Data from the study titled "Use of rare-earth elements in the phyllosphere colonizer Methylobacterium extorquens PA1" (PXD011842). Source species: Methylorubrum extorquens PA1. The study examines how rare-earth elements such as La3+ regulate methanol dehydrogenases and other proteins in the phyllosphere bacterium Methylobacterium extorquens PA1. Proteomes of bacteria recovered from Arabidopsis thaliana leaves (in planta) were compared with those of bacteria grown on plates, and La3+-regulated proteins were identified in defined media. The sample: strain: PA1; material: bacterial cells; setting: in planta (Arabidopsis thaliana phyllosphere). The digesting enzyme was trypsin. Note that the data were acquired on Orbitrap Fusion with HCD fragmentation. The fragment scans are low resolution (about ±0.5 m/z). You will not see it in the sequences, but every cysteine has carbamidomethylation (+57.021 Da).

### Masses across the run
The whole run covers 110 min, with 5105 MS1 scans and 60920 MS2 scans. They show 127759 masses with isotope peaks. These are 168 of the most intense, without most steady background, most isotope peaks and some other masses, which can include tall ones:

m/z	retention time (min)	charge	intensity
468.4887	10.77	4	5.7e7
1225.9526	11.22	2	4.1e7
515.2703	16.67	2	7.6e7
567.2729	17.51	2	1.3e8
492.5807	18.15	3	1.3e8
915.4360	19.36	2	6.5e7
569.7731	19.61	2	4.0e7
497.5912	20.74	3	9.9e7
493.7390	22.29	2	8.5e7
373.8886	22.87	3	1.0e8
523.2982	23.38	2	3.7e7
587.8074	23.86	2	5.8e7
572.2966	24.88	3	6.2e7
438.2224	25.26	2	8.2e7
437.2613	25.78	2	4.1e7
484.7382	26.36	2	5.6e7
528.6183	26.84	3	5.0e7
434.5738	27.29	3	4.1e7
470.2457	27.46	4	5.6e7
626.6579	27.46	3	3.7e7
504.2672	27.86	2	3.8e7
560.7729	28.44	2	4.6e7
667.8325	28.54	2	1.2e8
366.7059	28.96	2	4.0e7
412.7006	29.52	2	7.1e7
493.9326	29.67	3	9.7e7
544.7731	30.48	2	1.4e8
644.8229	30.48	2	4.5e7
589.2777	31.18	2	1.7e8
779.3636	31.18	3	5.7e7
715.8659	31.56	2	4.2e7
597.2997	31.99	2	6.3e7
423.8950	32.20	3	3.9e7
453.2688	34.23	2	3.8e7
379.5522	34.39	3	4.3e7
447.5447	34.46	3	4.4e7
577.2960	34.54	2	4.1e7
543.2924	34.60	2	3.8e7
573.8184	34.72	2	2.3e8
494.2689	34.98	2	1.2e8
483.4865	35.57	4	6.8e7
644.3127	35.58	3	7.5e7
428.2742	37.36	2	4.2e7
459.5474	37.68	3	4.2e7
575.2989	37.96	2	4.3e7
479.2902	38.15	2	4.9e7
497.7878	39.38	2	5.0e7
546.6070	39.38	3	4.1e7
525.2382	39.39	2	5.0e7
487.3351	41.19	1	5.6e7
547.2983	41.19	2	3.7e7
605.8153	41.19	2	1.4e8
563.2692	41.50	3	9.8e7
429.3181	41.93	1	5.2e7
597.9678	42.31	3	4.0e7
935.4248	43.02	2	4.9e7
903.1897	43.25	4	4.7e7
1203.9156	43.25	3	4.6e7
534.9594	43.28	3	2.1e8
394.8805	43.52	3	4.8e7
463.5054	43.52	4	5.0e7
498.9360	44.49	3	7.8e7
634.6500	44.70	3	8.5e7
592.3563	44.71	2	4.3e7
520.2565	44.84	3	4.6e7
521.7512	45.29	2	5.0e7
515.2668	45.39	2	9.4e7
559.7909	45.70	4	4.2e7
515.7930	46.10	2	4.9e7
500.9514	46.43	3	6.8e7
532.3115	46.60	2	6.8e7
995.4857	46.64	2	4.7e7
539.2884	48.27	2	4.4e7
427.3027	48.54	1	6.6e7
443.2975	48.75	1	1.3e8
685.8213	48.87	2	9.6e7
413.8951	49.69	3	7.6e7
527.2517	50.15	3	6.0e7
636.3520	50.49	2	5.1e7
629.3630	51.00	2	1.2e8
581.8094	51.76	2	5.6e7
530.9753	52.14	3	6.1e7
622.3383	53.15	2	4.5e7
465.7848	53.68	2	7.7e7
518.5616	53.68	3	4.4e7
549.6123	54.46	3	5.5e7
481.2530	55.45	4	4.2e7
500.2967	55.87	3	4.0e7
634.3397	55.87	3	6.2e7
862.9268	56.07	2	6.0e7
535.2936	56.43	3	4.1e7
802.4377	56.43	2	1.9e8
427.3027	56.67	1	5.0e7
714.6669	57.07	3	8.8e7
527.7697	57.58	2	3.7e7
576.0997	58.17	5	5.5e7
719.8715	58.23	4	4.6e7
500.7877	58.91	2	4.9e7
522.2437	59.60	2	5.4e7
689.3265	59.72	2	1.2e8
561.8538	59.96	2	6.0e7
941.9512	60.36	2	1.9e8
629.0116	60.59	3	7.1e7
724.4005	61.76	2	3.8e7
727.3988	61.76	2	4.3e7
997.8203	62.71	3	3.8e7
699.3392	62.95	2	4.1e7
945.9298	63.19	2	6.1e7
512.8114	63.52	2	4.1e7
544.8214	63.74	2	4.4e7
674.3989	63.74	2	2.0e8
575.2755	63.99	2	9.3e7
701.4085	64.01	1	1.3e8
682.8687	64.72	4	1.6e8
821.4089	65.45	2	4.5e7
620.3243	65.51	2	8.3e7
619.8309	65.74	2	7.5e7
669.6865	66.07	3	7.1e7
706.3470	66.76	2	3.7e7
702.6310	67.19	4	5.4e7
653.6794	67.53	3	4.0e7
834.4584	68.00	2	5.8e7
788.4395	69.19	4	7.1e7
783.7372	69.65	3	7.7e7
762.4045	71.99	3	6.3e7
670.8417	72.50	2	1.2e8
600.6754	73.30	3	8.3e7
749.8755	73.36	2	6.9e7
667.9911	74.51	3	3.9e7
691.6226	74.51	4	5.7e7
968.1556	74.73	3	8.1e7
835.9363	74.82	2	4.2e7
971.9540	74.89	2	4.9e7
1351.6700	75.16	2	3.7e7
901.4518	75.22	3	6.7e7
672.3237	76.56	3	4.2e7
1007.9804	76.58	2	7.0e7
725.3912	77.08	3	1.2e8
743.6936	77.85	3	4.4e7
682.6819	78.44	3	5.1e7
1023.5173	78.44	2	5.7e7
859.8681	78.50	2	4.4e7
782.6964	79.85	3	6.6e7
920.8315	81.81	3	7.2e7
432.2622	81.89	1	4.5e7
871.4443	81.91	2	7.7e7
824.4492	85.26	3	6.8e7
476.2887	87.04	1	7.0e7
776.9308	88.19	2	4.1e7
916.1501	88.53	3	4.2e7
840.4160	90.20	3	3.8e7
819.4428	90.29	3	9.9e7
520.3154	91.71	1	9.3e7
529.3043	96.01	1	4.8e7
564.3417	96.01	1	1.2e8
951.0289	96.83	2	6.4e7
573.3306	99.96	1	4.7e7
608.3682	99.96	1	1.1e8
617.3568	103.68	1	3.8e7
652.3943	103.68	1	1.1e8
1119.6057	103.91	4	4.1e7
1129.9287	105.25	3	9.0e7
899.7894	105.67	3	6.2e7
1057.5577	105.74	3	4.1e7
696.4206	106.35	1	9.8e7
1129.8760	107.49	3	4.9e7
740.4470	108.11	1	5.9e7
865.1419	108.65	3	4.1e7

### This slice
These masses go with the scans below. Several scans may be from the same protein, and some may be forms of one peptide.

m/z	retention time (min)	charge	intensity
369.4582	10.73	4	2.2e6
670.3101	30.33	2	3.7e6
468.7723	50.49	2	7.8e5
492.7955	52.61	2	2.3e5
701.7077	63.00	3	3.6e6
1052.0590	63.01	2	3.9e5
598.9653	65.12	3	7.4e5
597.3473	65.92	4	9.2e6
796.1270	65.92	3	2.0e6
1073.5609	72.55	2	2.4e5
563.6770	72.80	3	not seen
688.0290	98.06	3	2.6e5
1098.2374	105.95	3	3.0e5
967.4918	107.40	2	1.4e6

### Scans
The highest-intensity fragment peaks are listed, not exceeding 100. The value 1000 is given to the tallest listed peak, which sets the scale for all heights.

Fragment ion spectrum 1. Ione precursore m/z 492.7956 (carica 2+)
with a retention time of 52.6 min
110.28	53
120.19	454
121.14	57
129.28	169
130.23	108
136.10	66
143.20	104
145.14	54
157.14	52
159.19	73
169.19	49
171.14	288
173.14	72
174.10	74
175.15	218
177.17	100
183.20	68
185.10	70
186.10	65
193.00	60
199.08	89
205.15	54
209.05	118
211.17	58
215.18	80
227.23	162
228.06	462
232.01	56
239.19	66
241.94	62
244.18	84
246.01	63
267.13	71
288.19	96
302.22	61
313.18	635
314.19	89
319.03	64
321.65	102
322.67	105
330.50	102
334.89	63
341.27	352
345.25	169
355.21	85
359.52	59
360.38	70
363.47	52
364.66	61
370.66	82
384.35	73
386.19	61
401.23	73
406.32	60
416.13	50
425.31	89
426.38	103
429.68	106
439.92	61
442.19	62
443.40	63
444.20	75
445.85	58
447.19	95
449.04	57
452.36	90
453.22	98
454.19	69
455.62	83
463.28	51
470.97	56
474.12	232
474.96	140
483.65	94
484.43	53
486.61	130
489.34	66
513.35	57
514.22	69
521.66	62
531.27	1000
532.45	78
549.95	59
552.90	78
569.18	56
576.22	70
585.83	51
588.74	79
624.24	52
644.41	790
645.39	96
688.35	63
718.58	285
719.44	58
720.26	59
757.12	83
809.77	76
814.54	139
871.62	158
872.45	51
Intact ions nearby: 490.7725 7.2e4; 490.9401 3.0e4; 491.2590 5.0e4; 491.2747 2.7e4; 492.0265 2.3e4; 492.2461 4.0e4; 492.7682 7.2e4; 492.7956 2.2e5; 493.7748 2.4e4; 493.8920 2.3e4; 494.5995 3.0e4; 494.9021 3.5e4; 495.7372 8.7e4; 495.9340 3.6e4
Peptide call: LGGLIGEVAR, 99%
Interpreted peaks: 143.20 = a2, 157.14 = y1-H2O, 171.14 = b2, 175.15 = y1, 228.06 = b3, 313.18 = a4, 322.67 = y6++, 341.27 = b4, 345.25 = y3, 426.38 = a5, 513.35 = y5-H2O, 531.27 = y5, 532.45 = y5 isotope, 644.41 = y6, 645.39 = y6 isotope, 814.54 = y8, 871.62 = y9, 872.45 = y9 isotope

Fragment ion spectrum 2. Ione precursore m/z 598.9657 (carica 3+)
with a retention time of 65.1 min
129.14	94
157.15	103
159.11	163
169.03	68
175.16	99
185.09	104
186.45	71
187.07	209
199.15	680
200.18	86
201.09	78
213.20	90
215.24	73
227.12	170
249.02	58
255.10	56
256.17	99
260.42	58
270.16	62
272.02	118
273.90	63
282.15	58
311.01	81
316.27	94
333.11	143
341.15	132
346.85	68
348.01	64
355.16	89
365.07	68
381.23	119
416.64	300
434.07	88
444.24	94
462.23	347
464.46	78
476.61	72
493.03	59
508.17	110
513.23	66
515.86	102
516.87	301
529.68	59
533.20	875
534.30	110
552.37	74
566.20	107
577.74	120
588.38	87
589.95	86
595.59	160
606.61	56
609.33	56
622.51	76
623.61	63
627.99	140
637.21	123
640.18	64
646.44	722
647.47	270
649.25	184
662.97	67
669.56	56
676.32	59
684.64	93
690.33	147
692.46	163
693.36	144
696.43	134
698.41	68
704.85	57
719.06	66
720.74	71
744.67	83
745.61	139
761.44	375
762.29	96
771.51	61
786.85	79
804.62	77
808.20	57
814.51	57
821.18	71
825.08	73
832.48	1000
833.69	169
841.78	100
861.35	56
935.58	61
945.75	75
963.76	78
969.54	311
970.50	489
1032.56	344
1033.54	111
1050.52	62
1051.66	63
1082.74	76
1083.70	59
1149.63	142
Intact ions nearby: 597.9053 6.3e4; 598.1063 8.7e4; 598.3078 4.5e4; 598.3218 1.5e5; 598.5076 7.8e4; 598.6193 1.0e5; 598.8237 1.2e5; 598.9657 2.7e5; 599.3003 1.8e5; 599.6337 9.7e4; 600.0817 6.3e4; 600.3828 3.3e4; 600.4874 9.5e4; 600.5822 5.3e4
Peptide call: RFEADAAAM[Oxidation]AVLAETGR, 99%
Interpreted peaks: 129.14 = a1, 157.15 = y1-H2O, 175.16 = y1, 215.24 = y2-NH3, 316.27 = y3-NH3, 333.11 = y3, 381.23 = b7++, 416.64 = b8++, 444.24 = y4-H2O, 462.23 = y4, 516.87 = b10-H2O++, 533.20 = y5, 534.30 = y5 isotope, 646.44 = y6, 647.47 = y6 isotope, 690.33 = b6, 745.61 = y7, 761.44 = b7, 762.29 = b7 isotope, 832.48 = b8, 963.76 = y9, 1032.56 = b10-H2O, 1033.54 = b10-H2O isotope, 1050.52 = b10, 1149.63 = b11

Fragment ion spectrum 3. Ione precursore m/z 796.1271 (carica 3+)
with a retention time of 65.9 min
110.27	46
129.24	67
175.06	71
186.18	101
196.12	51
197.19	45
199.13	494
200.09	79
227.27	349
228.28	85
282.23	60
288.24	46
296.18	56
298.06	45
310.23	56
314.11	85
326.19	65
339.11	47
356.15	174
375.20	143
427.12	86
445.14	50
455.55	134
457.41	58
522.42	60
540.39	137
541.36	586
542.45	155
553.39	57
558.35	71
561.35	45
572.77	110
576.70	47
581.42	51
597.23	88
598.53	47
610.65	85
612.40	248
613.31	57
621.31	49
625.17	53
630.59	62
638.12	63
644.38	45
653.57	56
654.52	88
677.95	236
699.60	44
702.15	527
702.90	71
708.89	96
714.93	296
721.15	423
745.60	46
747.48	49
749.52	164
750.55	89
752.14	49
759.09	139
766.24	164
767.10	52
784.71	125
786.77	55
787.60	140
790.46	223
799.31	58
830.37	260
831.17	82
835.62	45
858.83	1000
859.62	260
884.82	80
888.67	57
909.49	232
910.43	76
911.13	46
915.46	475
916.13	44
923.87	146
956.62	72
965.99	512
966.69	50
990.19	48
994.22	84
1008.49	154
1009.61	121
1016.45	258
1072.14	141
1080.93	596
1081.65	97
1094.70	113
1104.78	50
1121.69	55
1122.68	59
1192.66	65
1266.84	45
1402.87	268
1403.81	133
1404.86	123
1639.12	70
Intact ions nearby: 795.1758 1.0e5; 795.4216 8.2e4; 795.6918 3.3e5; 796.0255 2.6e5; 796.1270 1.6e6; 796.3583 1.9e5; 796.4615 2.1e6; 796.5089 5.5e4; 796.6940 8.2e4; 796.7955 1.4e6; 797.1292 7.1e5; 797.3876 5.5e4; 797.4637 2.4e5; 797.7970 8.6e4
Peptide call: LIETTLGAGKPLALVCHAPGVLR, 99%
Interpreted peaks: 110.27 = Imm-H, 175.06 = y1, 199.13 = a2, 227.27 = b2, 288.24 = y2, 356.15 = b3, 375.20 = y7++, 455.55 = y8++, 457.41 = b4, 540.39 = b5-H2O, 541.36 = y5, 542.45 = y5 isotope, 558.35 = b5, 561.35 = y10++, 572.77 = y17+++, 597.23 = y11++, 612.40 = y6, 613.31 = y6 isotope, 677.95 = y20+++, 702.15 = y13++, 721.15 = y21+++, 749.52 = y7, 750.55 = y7 isotope, 766.24 = y14++, 790.46 = precursor-H2O+++, 799.31 = b8, 830.37 = y16++, 858.83 = y17++, 909.49 = y8, 910.43 = y8 isotope, 915.46 = y18++, 923.87 = b18++, 965.99 = y19++, 966.69 = b10-H2O, 1008.49 = y9, 1009.61 = y9 isotope, 1016.45 = y20++, 1080.93 = y21++, 1081.65 = b11, 1121.69 = y10, 1192.66 = y11, 1402.87 = y13, 1403.81 = y13 isotope

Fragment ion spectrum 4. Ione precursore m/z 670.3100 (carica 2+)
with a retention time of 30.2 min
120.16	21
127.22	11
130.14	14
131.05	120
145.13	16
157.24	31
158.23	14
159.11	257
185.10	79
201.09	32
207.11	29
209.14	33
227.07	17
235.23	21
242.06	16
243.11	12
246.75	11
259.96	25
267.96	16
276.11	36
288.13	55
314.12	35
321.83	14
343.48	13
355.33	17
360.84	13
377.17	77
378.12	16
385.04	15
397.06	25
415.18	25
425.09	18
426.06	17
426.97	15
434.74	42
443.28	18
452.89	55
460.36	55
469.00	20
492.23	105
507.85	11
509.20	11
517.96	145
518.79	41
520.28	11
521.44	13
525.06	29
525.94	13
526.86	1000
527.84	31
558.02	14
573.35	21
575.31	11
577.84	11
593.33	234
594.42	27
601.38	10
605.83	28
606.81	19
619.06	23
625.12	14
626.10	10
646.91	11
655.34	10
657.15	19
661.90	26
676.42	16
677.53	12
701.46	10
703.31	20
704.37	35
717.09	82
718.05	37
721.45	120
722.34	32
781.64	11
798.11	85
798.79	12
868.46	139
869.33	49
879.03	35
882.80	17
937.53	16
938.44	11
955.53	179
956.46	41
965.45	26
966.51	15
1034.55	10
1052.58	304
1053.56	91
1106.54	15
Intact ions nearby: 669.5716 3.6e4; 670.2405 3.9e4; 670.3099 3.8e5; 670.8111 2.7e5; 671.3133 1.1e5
Peptide call: SAEPSFQTDTTR, 99%
Interpreted peaks: 120.16 = Imm-F, 131.05 = a2, 157.24 = y1-H2O, 159.11 = b2, 276.11 = y2, 288.13 = b3, 377.17 = y3, 378.12 = y3 isotope, 434.74 = y7++, 492.23 = y4, 517.96 = y9-H2O++, 526.86 = y9++, 593.33 = y5, 594.42 = y5 isotope, 704.37 = y6-NH3, 721.45 = y6, 722.34 = y6 isotope, 868.46 = y7, 869.33 = y7 isotope, 955.53 = y8, 956.46 = y8 isotope, 1052.58 = y9, 1053.56 = y9 isotope

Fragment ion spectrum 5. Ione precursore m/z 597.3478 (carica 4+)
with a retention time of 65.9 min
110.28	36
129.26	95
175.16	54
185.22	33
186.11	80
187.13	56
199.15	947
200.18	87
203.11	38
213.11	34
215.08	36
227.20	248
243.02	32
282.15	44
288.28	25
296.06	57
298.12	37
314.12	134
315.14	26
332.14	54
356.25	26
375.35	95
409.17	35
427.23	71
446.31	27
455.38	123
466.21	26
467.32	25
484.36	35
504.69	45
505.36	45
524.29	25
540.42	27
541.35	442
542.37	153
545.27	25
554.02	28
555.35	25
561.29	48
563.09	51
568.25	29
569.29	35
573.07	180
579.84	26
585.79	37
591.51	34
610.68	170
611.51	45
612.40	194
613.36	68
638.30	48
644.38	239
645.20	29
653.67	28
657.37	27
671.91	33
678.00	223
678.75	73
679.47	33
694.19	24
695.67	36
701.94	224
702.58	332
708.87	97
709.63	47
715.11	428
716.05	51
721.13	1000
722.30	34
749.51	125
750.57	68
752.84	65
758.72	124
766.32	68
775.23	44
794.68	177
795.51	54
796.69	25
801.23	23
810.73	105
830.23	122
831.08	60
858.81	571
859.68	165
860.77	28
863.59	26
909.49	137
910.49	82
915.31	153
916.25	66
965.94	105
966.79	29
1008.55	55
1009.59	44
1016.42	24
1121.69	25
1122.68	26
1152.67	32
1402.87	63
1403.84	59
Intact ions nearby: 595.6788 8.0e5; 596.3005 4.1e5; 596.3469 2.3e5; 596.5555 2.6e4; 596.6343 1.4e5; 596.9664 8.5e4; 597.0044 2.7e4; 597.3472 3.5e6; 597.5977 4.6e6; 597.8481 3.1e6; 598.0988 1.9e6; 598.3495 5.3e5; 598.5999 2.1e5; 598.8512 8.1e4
Same neutral mass as scan 3, in a different charge state and at about the same time. Recurring here: that scan's y13++, y16++, y17++, y17+++, y18++, y19++, y20+++ and y21+++.
Peptide call: LIETTLGAGKPLALVCHAPGVLR, 99%
Interpreted peaks: 175.16 = y1, 199.15 = a2, 227.20 = b2, 288.28 = y2, 356.25 = b3, 375.35 = y7++, 455.38 = y8++, 541.35 = y5, 542.37 = y5 isotope, 561.29 = y10++, 573.07 = y17+++, 612.40 = y6, 613.36 = y6 isotope, 644.38 = y19+++ or y12-H2O++, 678.00 = y20+++, 701.94 = y13++, 721.13 = y21+++, 749.51 = y7, 750.57 = y7 isotope, 758.72 = y22+++, 794.68 = y15++, 810.73 = b16-H2O++, 830.23 = y16++, 858.81 = y17++, 909.49 = y8, 910.49 = y8 isotope, 915.31 = y18++, 965.94 = y19++, 1008.55 = y9, 1009.59 = y9 isotope, 1121.69 = y10, 1402.87 = y13, 1403.84 = y13 isotope

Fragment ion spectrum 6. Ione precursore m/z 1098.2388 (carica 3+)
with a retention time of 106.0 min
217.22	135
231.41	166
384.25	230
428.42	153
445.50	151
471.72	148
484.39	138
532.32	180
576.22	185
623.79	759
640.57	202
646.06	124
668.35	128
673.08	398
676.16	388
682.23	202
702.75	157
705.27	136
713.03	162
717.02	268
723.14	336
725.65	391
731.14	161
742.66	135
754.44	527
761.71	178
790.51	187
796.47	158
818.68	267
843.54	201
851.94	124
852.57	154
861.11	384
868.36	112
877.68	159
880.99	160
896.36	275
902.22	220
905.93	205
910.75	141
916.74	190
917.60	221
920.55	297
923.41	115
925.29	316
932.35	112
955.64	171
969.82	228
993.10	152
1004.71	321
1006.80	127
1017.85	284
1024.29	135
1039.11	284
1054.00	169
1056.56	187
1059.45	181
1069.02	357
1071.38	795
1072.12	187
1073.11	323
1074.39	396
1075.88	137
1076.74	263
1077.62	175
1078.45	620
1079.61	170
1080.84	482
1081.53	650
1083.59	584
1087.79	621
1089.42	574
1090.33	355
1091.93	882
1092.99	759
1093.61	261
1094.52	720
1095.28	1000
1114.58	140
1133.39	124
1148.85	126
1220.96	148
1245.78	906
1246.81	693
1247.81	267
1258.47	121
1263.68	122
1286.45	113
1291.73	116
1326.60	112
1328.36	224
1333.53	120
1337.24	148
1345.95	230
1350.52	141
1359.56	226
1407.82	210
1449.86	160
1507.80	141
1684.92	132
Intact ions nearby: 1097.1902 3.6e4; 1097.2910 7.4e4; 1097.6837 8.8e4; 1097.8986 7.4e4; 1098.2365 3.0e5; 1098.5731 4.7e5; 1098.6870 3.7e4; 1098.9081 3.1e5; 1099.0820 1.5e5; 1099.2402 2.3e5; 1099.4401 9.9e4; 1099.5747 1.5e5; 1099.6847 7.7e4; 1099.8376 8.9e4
Peptide call: none found

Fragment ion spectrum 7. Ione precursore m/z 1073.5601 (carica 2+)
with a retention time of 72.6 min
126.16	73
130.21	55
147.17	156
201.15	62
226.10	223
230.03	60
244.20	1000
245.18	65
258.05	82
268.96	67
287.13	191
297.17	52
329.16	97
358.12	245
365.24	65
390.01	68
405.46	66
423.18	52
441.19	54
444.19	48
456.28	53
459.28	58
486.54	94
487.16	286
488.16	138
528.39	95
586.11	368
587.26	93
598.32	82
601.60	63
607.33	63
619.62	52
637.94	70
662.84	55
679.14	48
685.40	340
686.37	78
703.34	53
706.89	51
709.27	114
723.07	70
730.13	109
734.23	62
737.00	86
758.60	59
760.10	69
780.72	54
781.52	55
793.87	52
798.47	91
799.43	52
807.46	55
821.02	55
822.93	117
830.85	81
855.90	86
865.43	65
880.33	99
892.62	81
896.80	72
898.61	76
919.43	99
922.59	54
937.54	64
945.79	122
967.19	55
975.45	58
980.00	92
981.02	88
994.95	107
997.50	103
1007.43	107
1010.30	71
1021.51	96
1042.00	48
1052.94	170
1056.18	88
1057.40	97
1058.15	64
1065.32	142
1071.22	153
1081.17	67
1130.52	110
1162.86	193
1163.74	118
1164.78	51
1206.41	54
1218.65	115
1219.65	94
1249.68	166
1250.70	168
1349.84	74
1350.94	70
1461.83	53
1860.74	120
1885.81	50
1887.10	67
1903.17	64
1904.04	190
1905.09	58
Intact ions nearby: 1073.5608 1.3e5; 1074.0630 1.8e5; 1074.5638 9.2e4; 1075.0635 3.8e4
Peptide call: [Carbamyl]-DAGAEVVLVSPEGGRPPLDPK, 90%
Interpreted peaks: 130.21 = y1-NH3, 147.17 = y1, 226.10 = y2-H2O, 230.03 = b2, 244.20 = y2, 287.13 = b3, 358.12 = b4, 459.28 = a5, 487.16 = b5, 586.11 = b6, 587.26 = b6 isotope, 685.40 = b7, 686.37 = b7 isotope, 798.47 = b8, 799.43 = b8 isotope, 830.85 = y16++, 919.43 = y9-NH3, 1249.68 = y12, 1461.83 = y14

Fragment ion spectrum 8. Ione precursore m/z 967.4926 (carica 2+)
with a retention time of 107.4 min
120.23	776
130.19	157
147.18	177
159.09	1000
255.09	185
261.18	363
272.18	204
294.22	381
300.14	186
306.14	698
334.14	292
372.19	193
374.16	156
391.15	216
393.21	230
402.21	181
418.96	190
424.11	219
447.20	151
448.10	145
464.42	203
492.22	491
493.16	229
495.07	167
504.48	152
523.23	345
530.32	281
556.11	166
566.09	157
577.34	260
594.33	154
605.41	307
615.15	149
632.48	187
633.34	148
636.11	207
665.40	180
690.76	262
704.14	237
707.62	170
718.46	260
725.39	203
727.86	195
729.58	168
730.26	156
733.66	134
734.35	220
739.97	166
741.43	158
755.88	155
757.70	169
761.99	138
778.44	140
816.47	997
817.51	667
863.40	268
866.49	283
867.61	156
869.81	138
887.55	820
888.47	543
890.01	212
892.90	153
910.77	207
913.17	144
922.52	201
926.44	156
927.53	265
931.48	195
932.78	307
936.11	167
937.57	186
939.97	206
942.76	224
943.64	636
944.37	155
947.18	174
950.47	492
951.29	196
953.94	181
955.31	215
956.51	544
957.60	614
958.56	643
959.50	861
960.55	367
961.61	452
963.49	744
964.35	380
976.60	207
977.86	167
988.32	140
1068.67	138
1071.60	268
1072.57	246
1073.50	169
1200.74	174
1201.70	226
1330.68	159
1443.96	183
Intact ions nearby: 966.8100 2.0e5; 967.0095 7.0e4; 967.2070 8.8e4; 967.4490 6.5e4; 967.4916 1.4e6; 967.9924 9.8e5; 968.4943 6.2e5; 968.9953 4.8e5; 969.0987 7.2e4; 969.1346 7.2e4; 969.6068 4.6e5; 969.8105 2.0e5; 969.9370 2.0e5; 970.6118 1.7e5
Peptide call: TGFWLEELAAPYYVFK, 99%
Interpreted peaks: 120.23 = Imm-F, 147.18 = y1, 294.22 = y2, 306.14 = b3, 393.21 = y3, 492.22 = b4, 577.34 = a5, 605.41 = b5, 665.40 = y11++, 734.35 = b6, 816.47 = y6, 817.51 = y6 isotope, 863.40 = b7, 887.55 = y7, 888.47 = y7 isotope, 976.60 = b8, 1071.60 = y9, 1200.74 = y10

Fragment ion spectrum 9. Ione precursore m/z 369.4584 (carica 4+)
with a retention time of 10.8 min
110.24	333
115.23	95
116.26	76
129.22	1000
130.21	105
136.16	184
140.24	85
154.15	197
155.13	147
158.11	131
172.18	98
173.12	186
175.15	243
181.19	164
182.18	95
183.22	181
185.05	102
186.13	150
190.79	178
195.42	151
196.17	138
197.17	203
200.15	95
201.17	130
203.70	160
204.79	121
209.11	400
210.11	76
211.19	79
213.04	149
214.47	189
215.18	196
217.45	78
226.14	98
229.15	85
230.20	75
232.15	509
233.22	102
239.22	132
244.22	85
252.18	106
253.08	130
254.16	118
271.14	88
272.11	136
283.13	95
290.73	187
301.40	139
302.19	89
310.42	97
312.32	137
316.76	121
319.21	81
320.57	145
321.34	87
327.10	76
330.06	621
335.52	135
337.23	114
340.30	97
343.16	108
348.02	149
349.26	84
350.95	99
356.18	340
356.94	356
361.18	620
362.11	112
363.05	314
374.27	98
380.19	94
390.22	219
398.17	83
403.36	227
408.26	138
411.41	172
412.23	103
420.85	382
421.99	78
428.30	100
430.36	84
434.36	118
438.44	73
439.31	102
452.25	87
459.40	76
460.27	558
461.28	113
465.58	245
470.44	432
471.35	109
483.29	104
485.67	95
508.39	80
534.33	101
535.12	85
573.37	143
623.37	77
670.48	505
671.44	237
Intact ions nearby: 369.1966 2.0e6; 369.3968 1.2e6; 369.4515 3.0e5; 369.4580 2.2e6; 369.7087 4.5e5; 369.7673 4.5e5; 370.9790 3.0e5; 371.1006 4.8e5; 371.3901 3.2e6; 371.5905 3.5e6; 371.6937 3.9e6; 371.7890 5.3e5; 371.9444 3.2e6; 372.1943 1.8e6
Peptide call: HAKAPDGKPLVEGR, 99%
Interpreted peaks: 158.11 = y1-NH3, 175.15 = y1, 209.11 = b2, 232.15 = y2, 319.21 = b3-H2O, 337.23 = b3, 343.16 = y3-H2O, 356.94 = y10+++, 361.18 = y3, 362.11 = y3 isotope, 390.22 = b4-H2O, 403.36 = b8++, 408.26 = b4, 428.30 = y8++, 460.27 = y4, 461.28 = y4 isotope, 508.39 = b10++, 534.33 = y10++, 573.37 = y5, 670.48 = y6, 671.44 = y6 isotope

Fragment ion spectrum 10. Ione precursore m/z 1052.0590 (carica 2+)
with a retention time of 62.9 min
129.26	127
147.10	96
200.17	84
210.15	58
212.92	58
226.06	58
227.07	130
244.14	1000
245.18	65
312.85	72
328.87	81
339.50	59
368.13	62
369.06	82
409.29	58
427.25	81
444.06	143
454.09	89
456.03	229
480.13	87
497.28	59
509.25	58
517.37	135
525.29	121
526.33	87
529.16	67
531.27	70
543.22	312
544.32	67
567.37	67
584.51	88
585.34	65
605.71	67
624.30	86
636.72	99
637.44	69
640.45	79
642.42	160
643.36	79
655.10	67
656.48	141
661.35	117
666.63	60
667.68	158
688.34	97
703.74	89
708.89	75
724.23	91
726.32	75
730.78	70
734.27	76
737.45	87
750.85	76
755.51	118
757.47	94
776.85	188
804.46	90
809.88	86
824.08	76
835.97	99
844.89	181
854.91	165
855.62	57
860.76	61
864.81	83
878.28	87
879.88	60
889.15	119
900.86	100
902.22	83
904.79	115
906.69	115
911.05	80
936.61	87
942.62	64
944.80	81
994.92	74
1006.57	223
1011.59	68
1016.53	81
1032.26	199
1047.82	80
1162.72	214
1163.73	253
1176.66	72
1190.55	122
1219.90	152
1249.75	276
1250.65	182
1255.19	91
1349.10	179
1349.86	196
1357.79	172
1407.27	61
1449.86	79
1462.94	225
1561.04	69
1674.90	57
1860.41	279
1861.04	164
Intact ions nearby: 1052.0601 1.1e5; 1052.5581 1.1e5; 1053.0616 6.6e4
Compared with scan 7, this peptide measures about 43.00 Da lighter. Shared peaks include scan 7's y1 and y12. Shifted by that mass: scan 7's b5 to 444.06, b6 to 543.22, b7 to 642.42, b8 to 755.51.
Peptide call: DAGAEVVLVSPEGGRPPLDPK, 99%
Interpreted peaks: 129.26 = y1-H2O, 147.10 = y1, 244.14 = b3 or y2, 444.06 = b5, 525.29 = b6-H2O, 543.22 = b6, 544.32 = b6 isotope, 624.30 = b7-H2O, 642.42 = b7, 643.36 = b7 isotope, 737.45 = b8-H2O, 755.51 = b8, 804.46 = y7-H2O, 936.61 = y9, 994.92 = y20++, 1047.82 = y10-H2O, 1162.72 = y11, 1249.75 = y12, 1250.65 = y12 isotope, 1561.04 = y15

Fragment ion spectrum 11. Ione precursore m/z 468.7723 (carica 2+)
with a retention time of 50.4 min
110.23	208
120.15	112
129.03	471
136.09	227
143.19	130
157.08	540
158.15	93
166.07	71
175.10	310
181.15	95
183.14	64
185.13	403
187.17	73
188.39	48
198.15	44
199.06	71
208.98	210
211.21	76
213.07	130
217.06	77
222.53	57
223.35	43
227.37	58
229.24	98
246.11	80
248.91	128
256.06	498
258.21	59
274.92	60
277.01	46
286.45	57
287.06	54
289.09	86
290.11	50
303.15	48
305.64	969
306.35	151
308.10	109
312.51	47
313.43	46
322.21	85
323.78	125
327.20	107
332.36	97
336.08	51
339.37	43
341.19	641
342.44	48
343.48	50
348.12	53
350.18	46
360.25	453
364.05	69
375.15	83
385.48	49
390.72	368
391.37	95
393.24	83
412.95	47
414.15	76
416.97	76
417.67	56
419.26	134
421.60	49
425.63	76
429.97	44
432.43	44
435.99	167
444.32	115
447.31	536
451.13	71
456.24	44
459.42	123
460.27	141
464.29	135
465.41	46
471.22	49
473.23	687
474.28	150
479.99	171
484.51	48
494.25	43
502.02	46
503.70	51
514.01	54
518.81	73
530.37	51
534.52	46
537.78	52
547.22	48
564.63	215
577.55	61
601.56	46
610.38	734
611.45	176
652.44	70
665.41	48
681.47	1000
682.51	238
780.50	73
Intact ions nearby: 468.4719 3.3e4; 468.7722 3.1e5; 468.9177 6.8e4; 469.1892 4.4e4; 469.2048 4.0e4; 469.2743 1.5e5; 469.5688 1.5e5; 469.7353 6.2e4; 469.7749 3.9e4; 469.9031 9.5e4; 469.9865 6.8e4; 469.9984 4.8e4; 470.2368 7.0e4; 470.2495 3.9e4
Peptide call: [Carbamyl]-LVAHLANR, 90%
Interpreted peaks: 110.23 = Imm-H, 129.03 = a1, 157.08 = b1, 175.10 = y1, 256.06 = b2, 289.09 = y2, 305.64 = y5++, 327.20 = b3, 341.19 = y6++, 360.25 = y3, 390.72 = y7++, 456.24 = y4-NH3, 464.29 = b4, 465.41 = b4 isotope, 473.23 = y4, 474.28 = y4 isotope, 610.38 = y5, 611.45 = y5 isotope, 681.47 = y6, 682.51 = y6 isotope, 780.50 = y7

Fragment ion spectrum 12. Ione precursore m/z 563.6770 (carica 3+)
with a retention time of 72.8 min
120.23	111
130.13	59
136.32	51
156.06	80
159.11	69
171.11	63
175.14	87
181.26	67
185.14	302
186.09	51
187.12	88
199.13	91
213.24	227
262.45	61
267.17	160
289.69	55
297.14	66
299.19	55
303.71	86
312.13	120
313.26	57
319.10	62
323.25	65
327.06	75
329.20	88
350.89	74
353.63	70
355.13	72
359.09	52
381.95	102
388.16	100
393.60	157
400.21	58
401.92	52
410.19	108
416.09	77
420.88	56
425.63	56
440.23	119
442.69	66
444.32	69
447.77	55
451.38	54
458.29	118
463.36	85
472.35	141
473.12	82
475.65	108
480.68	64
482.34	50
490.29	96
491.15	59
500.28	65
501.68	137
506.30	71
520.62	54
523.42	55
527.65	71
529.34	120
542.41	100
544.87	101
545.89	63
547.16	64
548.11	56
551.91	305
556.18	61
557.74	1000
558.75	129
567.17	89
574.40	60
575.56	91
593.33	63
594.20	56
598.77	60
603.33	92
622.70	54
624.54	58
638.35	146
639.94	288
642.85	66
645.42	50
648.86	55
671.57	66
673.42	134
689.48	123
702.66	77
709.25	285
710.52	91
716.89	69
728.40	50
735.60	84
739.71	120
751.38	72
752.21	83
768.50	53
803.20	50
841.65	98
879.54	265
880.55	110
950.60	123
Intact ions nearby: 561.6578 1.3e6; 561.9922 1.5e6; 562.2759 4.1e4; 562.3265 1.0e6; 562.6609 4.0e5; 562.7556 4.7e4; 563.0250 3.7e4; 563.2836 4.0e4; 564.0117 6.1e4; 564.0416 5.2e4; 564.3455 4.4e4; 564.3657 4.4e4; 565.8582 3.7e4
Peptide call: IVVVGASLAGLAAAHALR, 99%
Interpreted peaks: 175.14 = y1, 185.14 = a2, 213.24 = b2, 312.13 = b3, 557.74 = precursor-H2O+++, 567.17 = y5 or y12-H2O++, 638.35 = y6, 639.94 = y14++, 689.48 = y15++, 709.25 = y7, 879.54 = y9, 880.55 = y9 isotope, 950.60 = y10

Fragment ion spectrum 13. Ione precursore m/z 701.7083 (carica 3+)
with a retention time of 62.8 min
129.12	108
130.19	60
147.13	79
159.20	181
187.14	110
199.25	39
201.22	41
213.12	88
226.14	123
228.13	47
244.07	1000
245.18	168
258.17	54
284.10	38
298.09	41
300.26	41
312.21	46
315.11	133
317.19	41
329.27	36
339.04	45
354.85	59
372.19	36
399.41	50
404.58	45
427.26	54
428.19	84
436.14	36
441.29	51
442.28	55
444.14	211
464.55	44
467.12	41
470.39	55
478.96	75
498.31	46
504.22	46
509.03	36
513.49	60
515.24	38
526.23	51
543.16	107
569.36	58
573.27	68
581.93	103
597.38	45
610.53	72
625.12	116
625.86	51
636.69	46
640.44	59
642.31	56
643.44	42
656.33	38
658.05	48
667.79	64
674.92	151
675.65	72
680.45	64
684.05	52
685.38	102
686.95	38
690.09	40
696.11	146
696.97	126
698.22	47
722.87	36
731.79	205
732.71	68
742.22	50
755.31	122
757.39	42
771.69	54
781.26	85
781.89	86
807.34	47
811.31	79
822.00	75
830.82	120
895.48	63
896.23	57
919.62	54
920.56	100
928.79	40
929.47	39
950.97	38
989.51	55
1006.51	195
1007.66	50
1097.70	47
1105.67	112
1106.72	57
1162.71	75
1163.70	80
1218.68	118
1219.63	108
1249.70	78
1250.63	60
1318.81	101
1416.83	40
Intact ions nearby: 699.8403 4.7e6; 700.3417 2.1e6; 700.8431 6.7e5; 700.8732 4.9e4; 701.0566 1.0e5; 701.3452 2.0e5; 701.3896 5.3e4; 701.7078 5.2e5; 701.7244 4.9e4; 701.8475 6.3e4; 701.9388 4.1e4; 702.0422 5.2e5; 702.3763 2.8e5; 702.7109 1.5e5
The same neutral mass as scan 10, in a different charge state and at about the same time. Shared peaks include that scan's b5, b6, b7, b8, y1, y11 and y12.
Peptide call: DAGAEVVLVSPEGGRPPLDPK, 99%
Interpreted peaks: 129.12 = y1-H2O, 147.13 = y1, 159.20 = a2, 187.14 = b2, 226.14 = y2-H2O or b3-H2O, 244.07 = y2 or b3, 315.11 = b4, 444.14 = b5, 543.16 = b6, 569.36 = y5, 581.93 = y11++, 642.31 = b7, 674.92 = y13++, 696.11 = precursor-H2O+++, 731.79 = y14++, 755.31 = b8, 781.26 = y15++, 830.82 = y16++, 1162.71 = y11, 1249.70 = y12, 1250.63 = y12 isotope

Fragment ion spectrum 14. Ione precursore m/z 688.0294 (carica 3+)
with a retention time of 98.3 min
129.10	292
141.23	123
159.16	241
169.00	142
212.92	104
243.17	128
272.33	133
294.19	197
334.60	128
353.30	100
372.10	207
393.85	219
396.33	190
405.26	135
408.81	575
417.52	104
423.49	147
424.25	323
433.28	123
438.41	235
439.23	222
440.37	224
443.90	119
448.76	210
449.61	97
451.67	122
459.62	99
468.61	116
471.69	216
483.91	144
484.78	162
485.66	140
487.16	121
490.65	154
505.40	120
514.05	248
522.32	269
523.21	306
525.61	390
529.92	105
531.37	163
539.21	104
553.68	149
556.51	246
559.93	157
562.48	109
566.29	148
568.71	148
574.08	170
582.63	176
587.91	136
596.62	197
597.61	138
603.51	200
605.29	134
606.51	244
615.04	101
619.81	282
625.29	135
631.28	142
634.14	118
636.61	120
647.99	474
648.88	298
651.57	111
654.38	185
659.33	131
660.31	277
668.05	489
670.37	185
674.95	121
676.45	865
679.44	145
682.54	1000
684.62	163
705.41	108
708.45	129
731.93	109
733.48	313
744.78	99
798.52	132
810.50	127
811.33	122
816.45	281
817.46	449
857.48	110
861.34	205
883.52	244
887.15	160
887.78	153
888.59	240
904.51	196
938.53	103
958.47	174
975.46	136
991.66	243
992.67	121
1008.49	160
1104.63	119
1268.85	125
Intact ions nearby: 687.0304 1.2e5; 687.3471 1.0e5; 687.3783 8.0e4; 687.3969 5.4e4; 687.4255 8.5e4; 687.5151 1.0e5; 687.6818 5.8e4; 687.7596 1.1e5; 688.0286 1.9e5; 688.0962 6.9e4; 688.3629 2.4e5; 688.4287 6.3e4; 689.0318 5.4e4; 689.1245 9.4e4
Compared with scan 8, this peptide measures about 128.10 Da heavier. Shared peaks include scan 8's y2 and y6. Shifted by that mass: that scan's b5 to 733.48 (b6 here), b7 to 991.66 (b8 here), b8 to 1104.63 (b9 here).
Peptide call: KTGFWLEELAAPYYVFK, 95%
Interpreted peaks: 159.16 = Imm-W, 294.19 = y2, 408.81 = y6++, 556.51 = y4, 733.48 = b6, 798.52 = y6-H2O, 816.45 = y6, 888.59 = y14++, 958.47 = y8 or b16++, 991.66 = b8, 992.67 = b8 isotope, 1104.63 = b9

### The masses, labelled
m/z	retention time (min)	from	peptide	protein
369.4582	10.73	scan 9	HAKAPDGKPLVEGR	ThiJ/PfpI domain protein (B7KSD5)
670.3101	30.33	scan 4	SAEPSFQTDTTR	ThiJ/PfpI domain protein (B7KSD5)
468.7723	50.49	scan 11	[Carbamyl]-LVAHLANR	ThiJ/PfpI domain protein (B7KSD5)
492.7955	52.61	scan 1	LGGLIGEVAR	FAD-dependent oxidoreductase (A0AAX3WCD9)
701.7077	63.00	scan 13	DAGAEVVLVSPEGGRPPLDPK	ThiJ/PfpI domain protein (B7KSD5)
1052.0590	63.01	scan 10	DAGAEVVLVSPEGGRPPLDPK	ThiJ/PfpI domain protein (B7KSD5)
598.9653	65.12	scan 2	RFEADAAAM[Oxidation]AVLAETGR	ThiJ/PfpI domain protein (B7KSD5)
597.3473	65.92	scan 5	LIETTLGAGKPLALVCHAPGVLR	ThiJ/PfpI domain protein (B7KSD5)
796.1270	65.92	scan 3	LIETTLGAGKPLALVCHAPGVLR	ThiJ/PfpI domain protein (B7KSD5)
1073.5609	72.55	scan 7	[Carbamyl]-DAGAEVVLVSPEGGRPPLDPK	ThiJ/PfpI domain protein (B7KSD5)
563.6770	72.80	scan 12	IVVVGASLAGLAAAHALR	FAD-dependent oxidoreductase (A0AAX3WCD9)
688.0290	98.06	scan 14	KTGFWLEELAAPYYVFK	ThiJ/PfpI domain protein (B7KSD5)
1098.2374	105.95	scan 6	unknown	-
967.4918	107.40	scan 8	TGFWLEELAAPYYVFK	ThiJ/PfpI domain protein (B7KSD5)

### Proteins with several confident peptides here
- Scans 1 and 12: 2 peptides of FAD-dependent oxidoreductase (KEC54_22515, A0AAX3WCD9, Methylorubrum extorquens). These scans cover residues 8-25 and 189-198 of its 420 residues.
- Scans 2, 3, 4, 5, 7, 8, 9, 10, 11, 13 and 14: 8 peptides of ThiJ/PfpI domain protein (Mchl_4837, B7KSD5, Methylorubrum extorquens). These scans cover residues 19-85, 118-154 and 220-227 of its 227 residues.